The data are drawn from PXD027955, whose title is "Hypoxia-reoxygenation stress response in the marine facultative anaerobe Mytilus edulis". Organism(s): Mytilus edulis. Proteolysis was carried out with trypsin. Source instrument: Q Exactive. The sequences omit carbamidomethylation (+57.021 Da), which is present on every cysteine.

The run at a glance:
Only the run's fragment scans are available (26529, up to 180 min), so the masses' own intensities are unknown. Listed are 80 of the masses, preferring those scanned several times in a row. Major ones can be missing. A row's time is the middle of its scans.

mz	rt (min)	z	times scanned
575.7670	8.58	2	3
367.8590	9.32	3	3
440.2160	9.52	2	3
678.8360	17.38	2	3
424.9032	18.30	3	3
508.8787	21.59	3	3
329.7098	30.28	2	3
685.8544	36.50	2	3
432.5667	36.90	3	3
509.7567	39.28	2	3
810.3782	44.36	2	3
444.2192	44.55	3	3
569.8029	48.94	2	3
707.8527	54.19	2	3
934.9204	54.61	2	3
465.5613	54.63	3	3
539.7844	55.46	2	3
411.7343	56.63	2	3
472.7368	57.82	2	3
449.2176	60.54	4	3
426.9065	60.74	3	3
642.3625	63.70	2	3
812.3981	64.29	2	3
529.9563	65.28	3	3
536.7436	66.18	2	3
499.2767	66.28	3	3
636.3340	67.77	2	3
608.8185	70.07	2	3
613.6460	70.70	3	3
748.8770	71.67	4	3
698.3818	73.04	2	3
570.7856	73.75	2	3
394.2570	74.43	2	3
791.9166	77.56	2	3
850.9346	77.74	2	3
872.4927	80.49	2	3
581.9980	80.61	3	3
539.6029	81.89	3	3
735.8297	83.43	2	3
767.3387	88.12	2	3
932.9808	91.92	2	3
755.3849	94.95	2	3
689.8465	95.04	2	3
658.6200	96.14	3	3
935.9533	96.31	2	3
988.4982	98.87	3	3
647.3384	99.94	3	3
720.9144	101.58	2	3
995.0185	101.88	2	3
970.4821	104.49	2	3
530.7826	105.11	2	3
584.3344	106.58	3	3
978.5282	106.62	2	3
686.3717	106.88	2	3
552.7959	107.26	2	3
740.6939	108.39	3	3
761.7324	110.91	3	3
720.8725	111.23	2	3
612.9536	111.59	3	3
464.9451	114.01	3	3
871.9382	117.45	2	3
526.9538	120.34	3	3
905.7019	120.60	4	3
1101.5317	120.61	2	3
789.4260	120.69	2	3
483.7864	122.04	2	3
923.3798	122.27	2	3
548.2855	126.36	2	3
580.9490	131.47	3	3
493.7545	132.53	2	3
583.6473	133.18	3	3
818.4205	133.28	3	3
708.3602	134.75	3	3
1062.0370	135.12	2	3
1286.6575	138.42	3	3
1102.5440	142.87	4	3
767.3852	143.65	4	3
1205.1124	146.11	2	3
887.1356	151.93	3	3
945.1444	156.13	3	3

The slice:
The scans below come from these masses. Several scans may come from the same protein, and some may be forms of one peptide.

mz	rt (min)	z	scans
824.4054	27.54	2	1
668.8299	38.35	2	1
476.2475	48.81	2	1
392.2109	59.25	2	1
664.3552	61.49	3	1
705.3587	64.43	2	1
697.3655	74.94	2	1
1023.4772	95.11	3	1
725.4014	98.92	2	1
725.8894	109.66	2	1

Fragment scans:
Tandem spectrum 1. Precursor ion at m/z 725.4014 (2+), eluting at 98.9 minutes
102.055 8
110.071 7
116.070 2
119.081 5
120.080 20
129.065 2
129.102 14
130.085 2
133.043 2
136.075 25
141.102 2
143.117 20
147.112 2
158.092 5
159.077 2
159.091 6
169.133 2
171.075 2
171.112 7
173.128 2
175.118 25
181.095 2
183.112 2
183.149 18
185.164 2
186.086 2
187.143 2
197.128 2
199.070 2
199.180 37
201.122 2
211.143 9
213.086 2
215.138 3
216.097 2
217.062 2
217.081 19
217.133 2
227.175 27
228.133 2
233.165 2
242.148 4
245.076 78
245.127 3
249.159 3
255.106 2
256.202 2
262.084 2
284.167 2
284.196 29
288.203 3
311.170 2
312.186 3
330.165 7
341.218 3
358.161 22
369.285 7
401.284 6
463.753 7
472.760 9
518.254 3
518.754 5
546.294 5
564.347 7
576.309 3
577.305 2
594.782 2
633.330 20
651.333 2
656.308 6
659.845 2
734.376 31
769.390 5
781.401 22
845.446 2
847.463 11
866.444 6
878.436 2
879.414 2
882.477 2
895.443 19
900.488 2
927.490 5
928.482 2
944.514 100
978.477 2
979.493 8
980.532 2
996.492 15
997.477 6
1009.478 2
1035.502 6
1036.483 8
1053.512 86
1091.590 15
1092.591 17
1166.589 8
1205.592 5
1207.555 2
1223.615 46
Fragment ions: 1053.512 -> y9 | 1223.615 -> y11 | 199.180 -> a2 | 284.196 -> b3 | 227.175 -> b2 | 175.118 -> y1 | 136.075 -> immonium Y | 781.401 -> y6 | 895.443 -> y7 | 996.492 -> y8 | 1166.589 -> y10 | 1036.483 -> y9-NH3 | 564.347 -> y4 | 1035.502 -> y9-H2O | 401.284 -> y3 | 158.092 -> y1-NH3 | 288.203 -> y2 | 518.254 -> y9-H2O++ | 341.218 -> int(LGIG) | 228.133 -> int(GIG) | 978.477 -> y8-H2O | 133.043 -> immonium C(cam) | 256.202 -> a3 | 659.845 -> y12-H2O++
Putative IDs: {"LLGIGTNGCYLIR": "99%"}
From: SH2 domain-containing protein (MEDL_4658, A0A8S3PZY1)

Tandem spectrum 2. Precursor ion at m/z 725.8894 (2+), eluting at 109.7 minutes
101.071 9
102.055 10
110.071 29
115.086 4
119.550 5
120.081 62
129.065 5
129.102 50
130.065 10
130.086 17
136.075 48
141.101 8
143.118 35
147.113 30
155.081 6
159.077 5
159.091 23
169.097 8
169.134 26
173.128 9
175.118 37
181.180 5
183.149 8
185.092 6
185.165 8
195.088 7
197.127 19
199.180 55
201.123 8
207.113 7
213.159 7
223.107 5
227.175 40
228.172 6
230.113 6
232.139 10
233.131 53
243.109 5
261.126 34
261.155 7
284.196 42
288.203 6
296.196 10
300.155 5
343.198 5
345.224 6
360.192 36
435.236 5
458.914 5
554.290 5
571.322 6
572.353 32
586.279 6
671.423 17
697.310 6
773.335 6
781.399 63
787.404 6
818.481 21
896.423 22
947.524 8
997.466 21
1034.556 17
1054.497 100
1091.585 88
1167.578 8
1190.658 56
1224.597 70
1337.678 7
Against scan 1, the neutral mass is about 0.98 Da heavier. Shared peaks include scan 1's b2, b3, y1, y2 and y6. Moved by the same mass: scan 1's y7 to 896.423, y8 to 997.466, y9 to 1054.497, y10 to 1167.578, y11 to 1224.597.
Fragment ions: 1054.497 -> y9 | 1224.597 -> y11 | 781.399 -> y6 | 199.180 -> a2 | 136.075 -> immonium Y | 284.196 -> b3 | 227.175 -> b2 | 175.118 -> y1 | 896.423 -> y7 | 997.466 -> y8 | 1167.578 -> y10 | 1337.678 -> y12 | 288.203 -> y2
Putative IDs: {"LLGIGTN[+0.9840]GCYLIR": "99%"}
From: SH2 domain-containing protein (MEDL_4658, A0A8S3PZY1)

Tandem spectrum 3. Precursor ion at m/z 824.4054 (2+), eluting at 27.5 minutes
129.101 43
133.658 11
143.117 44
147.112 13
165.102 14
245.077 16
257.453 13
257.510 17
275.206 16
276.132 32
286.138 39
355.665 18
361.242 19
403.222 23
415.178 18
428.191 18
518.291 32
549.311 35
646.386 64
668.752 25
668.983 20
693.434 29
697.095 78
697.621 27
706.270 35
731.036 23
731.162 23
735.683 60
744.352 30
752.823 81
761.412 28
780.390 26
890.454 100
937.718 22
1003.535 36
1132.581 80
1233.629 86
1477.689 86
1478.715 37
Fragment ions: 890.454 -> y8 | 1233.629 -> y11 | 1477.689 -> y13 | 1132.581 -> y10 | 646.386 -> y6 | 143.117 -> a2 | 129.101 -> y1-H2O | 286.138 -> b3 | 1003.535 -> y9 | 518.291 -> y5 | 761.412 -> y7 | 415.178 -> b4 | 245.077 -> int(DE) | 275.206 -> y2 | 147.112 -> y1
Putative IDs: {"AVDETEIEDKGGEKK": "99%"}
From: Uncharacterized protein (MEDL_12583, A0A8S3QXK3)

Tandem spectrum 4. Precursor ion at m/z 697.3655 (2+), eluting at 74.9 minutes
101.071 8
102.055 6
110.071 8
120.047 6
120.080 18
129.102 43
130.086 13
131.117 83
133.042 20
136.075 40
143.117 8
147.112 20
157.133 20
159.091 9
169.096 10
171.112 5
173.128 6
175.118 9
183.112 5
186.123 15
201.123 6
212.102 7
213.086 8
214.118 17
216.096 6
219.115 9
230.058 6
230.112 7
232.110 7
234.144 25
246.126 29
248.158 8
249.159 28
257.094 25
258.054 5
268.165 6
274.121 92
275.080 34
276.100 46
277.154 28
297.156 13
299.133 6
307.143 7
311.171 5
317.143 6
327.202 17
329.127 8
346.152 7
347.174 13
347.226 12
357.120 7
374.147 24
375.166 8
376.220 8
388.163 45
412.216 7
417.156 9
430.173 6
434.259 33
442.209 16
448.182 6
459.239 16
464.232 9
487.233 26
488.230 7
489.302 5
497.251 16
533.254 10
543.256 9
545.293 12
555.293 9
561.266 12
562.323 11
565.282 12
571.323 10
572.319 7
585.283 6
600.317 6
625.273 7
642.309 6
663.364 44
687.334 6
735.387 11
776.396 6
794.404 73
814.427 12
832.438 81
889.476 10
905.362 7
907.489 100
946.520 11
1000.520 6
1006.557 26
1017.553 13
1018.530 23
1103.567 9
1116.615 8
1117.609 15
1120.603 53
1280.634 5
Fragment ions: 907.489 -> y8 | 274.121 -> b2 | 794.404 -> y7 | 1120.603 -> y10 | 388.163 -> b3 | 663.364 -> y6 | 129.102 -> y1-H2O | 434.259 -> y4 | 246.126 -> a2 | 487.233 -> b4 | 1006.557 -> y9 | 234.144 -> y2 | 374.147 -> int(CNV) | 147.112 -> y1 | 133.042 -> immonium C(cam) | 327.202 -> int(NVL) | 459.239 -> a4 | 130.086 -> y1-NH3 | 347.226 -> y3 | 545.293 -> y5-NH3 | 562.323 -> y5 | 889.476 -> y8-H2O | 1103.567 -> y10-NH3 | 101.071 -> immonium Q | 572.319 -> a5 | 776.396 -> y7-H2O | 448.182 -> int(MTQS) | 299.133 -> int(TQS-H2O) | 317.143 -> int(TQS) | 600.317 -> b5 | 1280.634 -> y11
Putative IDs: {"LCNVLMTQSLSK": "99%"}
From: Uncharacterized protein (MEDL_12583, A0A8S3QXK3)
Looks chimeric with: AGM[+15.9949]VWPGLTSETK, 2+, precursor 696.84. Ions: 248.158 -> y2 | 276.100 -> b3 | 375.166 -> b4 | 464.232 -> y4 | 565.282 -> y5 | 735.387 -> y7 | 832.438 -> y8

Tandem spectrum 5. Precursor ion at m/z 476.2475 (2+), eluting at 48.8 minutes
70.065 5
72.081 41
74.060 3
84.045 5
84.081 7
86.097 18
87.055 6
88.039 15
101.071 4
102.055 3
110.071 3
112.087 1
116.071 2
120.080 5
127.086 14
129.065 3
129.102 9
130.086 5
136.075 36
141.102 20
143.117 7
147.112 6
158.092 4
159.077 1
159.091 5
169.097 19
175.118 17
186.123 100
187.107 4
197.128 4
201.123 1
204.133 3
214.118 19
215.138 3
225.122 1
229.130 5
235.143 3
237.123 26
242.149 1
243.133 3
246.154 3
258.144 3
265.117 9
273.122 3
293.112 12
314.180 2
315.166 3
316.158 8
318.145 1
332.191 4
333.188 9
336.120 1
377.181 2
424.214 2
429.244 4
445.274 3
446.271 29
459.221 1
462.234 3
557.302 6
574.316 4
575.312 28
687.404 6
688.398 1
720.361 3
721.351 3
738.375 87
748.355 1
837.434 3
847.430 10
Fragment ions: 186.123 -> a2 | 738.375 -> y6 | 72.081 -> immonium V | 136.075 -> immonium Y | 446.271 -> y4 | 575.312 -> y5 | 214.118 -> b2 | 86.097 -> immonium L/I | 175.118 -> y1 | 293.112 -> int(YE) | 333.188 -> y3 | 265.117 -> int(YE-CO) | 316.158 -> y3-NH3 | 557.302 -> y5-H2O | 87.055 -> a1 | 229.130 -> y2-NH3 | 84.045 -> immonium E-H2O | 429.244 -> y4-NH3 | 158.092 -> y1-NH3 | 243.133 -> int(EL) | 246.154 -> y2 | 720.361 -> y6-H2O | 721.351 -> y6-NH3 | 215.138 -> int(EL-CO) | 102.055 -> immonium E | 377.181 -> b3 | 225.122 -> int(EL-H2O) | 159.077 -> int(SA) | 112.087 -> immonium R-NH3 | 201.123 -> int(LS)
Putative IDs: {"NVYELSAR": "99%"}
From: Uncharacterized protein (MEDL_12583, A0A8S3QXK3)

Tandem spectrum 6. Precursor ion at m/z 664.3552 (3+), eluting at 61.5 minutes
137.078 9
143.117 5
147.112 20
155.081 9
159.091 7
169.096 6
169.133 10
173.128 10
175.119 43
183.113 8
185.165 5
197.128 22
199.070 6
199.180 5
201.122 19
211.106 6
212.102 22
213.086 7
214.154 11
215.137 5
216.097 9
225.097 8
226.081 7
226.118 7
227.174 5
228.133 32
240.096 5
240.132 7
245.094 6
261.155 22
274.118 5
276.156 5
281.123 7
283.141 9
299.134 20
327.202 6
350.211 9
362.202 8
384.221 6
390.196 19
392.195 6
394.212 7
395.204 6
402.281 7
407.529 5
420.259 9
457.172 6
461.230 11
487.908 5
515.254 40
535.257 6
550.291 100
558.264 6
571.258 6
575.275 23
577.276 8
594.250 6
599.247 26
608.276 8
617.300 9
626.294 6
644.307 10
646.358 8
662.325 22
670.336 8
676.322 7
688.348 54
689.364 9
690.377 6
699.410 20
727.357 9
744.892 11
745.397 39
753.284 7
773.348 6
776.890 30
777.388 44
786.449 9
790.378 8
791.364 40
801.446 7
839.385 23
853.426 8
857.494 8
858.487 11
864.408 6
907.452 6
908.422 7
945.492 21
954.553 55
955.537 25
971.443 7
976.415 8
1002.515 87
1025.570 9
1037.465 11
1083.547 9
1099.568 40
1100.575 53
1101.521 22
Fragment ions: 954.553 -> y9 | 777.388 -> y15++ isotope | 175.119 -> y1 | 745.397 -> y15-CH4SO++ isotope | 776.890 -> y15++ | 699.410 -> y6 | 214.154 -> a2 | 744.892 -> y15-CH4SO++ | 1025.570 -> y10 | 350.211 -> y6++ | 420.259 -> b4-H2O | 786.449 -> y7 | 857.494 -> y8 | 402.281 -> y3
Putative IDs: {"QLPVPPM[+15.9949]DAAPASPAEVKR picked at isotope +1": "70%"}
From: SH2 domain-containing protein (MEDL_4658, A0A8S3PZY1), if the peptide is right

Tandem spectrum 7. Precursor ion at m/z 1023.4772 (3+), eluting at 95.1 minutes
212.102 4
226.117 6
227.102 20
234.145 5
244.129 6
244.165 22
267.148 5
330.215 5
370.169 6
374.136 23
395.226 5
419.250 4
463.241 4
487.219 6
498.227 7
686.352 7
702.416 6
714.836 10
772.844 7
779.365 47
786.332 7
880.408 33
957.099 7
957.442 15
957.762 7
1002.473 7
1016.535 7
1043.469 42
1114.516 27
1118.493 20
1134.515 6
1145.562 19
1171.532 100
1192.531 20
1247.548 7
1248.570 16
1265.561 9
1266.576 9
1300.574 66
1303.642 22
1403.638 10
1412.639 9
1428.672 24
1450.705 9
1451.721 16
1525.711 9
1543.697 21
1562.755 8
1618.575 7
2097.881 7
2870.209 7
Fragment ions: 1171.532 -> y10 | 1300.574 -> y11 | 779.365 -> y6 | 1043.469 -> y8 | 880.408 -> y7 | 1114.516 -> y9 | 1428.672 -> y12 | 374.136 -> int(PEM[+15.9949]) | 1543.697 -> y13 | 1118.493 -> b10 | 227.102 -> int(PE) | 1248.570 -> y21++ | 957.442 -> y24+++ isotope | 714.836 -> y12++ | 1525.711 -> b13 | 1412.639 -> b12 | 1265.561 -> b11 | 957.099 -> y24+++ | 686.352 -> b6 | 1247.548 -> b11-H2O | 487.219 -> int(PEM[+15.9949]L) | 244.129 -> int(DK)
Putative IDs: {"KAPEM[+15.9949]LSTEDFFLDKEGAYTPEQSYR": "99%"}
From: Uncharacterized protein (MEDL_12583, A0A8S3QXK3)

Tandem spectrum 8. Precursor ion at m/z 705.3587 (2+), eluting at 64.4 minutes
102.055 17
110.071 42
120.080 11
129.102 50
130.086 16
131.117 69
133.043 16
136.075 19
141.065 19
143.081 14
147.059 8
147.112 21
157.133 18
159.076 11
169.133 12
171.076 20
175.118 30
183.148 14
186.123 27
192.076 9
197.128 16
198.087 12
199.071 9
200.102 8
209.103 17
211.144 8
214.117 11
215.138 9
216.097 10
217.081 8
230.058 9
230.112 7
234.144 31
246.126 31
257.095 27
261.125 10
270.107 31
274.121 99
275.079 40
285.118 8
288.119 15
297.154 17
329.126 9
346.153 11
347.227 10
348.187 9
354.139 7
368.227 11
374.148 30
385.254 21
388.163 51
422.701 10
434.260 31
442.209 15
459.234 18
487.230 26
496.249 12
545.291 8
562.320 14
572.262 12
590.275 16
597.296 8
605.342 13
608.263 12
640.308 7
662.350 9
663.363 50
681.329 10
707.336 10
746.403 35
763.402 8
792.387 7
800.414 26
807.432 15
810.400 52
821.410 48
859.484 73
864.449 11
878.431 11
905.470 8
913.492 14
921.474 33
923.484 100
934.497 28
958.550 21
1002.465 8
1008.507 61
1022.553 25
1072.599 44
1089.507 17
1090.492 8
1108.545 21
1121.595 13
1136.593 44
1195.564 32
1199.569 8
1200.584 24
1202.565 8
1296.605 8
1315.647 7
Against scan 4, the neutral mass is about 15.99 Da heavier. Recurring here: scan 4's b3, b4, y1, y2, y3, y4, y5 and y6. Moved by the same mass: that scan's y7 to 810.400, y8 to 923.484, y9 to 1022.553, y10 to 1136.593.
Fragment ions: 923.484 -> y8 | 274.121 -> b2 | 859.484 -> y8-CH4SO | 810.400 -> y7 | 388.163 -> b3 | 129.102 -> y1-H2O | 663.363 -> y6 | 1072.599 -> y10-CH4SO | 1136.593 -> y10 | 746.403 -> y7-CH4SO | 434.260 -> y4 | 234.144 -> y2 | 246.126 -> a2 | 374.148 -> int(CNV) | 487.230 -> b4 | 1022.553 -> y9 | 147.112 -> y1 | 958.550 -> y9-CH4SO | 459.234 -> a4 | 130.086 -> y1-NH3 | 133.043 -> immonium C(cam) | 562.320 -> y5 | 347.227 -> y3 | 905.470 -> y8-H2O | 545.291 -> y5-NH3 | 640.308 -> y11-NH3++ | 792.387 -> y7-H2O
Putative IDs: {"LCNVLM[+15.9949]TQSLSK": "99%"}
From: Uncharacterized protein (MEDL_12583, A0A8S3QXK3)

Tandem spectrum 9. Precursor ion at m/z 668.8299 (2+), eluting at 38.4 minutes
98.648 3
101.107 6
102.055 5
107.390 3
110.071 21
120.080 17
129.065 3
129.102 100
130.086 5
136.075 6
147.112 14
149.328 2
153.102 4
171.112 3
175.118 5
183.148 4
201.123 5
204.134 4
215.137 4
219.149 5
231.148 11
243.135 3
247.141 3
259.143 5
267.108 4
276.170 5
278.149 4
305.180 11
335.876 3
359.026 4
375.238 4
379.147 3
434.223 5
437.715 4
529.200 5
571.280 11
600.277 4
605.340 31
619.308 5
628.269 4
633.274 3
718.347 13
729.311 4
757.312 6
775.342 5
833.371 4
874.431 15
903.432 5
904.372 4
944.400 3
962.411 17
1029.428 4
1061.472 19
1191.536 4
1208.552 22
Fragment ions: 129.102 -> y1-H2O | 1208.552 -> y10 | 110.071 -> immonium H | 962.411 -> y8 | 120.080 -> immonium F | 147.112 -> y1 | 718.347 -> y6 | 305.180 -> y3 | 571.280 -> y5 | 101.107 -> a1 | 130.086 -> y1-NH3 | 102.055 -> immonium E | 219.149 -> int(FV-CO) | 529.200 -> int(EDFH) | 259.143 -> b2-NH3 | 619.308 -> b5 | 903.432 -> b7 | 276.170 -> b2 | 434.223 -> y4 | 204.134 -> y2 | 833.371 -> y7 | 1191.536 -> y10-NH3 | 267.108 -> int(HE) | 375.238 -> b3 | 944.400 -> y8-H2O | 247.141 -> int(FV)
Putative IDs: {"KFVEDFHETGK": "99%"}
From: Uncharacterized protein (MEDL_12583, A0A8S3QXK3)

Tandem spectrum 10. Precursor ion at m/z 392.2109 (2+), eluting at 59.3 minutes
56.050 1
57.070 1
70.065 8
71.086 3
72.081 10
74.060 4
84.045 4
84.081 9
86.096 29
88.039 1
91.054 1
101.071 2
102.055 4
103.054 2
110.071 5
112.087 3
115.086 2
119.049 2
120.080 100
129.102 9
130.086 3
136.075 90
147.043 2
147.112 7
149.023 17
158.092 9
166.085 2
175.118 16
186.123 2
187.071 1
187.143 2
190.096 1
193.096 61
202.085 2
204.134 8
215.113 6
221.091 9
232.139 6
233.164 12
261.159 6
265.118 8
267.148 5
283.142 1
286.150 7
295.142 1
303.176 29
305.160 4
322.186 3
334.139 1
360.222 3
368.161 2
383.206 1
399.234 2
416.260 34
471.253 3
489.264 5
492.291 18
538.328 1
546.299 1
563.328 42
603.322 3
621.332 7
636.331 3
Fragment ions: 120.080 -> immonium F | 136.075 -> immonium Y | 193.096 -> a2 | 563.328 -> y5 | 416.260 -> y4 | 303.176 -> y3 | 86.096 -> immonium L/I | 175.118 -> y1 | 233.164 -> int(FL-CO) | 158.092 -> y1-NH3 | 221.091 -> b2 | 286.150 -> y3-NH3 | 215.113 -> y2-NH3 | 232.139 -> y2 | 261.159 -> int(FL) | 112.087 -> immonium R-NH3 | 399.234 -> y4-NH3 | 368.161 -> b3 | 546.299 -> y5-NH3 | 383.206 -> precursor-H2O++
Putative IDs: {"GYFLAGR": "99%"}
From: SLC5A9 (MEDL_20373, A0A8S3RGY4)

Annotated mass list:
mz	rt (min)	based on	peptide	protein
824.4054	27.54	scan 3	AVDETEIEDKGGEKK	Uncharacterized protein (A0A8S3QXK3)
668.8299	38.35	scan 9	KFVEDFHETGK	Uncharacterized protein (A0A8S3QXK3)
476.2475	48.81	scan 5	NVYELSAR	Uncharacterized protein (A0A8S3QXK3)
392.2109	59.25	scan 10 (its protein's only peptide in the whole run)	GYFLAGR	SLC5A9 (A0A8S3RGY4) (rests on one peptide)
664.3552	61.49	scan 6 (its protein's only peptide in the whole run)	QLPVPPM[+15.9949]DAAPASPAEVKR picked at isotope +1 (uncertain)	SH2 domain-containing protein (A0A8S3PZY1), if the peptide is right (rests on one peptide)
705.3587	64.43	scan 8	LCNVLM[+15.9949]TQSLSK	Uncharacterized protein (A0A8S3QXK3)
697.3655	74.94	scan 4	LCNVLMTQSLSK	Uncharacterized protein (A0A8S3QXK3)
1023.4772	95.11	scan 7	KAPEM[+15.9949]LSTEDFFLDKEGAYTPEQSYR	Uncharacterized protein (A0A8S3QXK3)
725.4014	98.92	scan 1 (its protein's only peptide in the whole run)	LLGIGTNGCYLIR	SH2 domain-containing protein (A0A8S3PZY1) (rests on one peptide)
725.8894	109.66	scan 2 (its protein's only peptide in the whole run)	LLGIGTN[+0.9840]GCYLIR	SH2 domain-containing protein (A0A8S3PZY1) (rests on one peptide)

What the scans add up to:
- Scans 3, 4, 5, 7, 8 and 9: 5 peptides of Uncharacterized protein (MEDL_12583, A0A8S3QXK3). These scans cover residues 85-95, 168-193, 197-208, 306-313 and 346-360 of its 446 residues.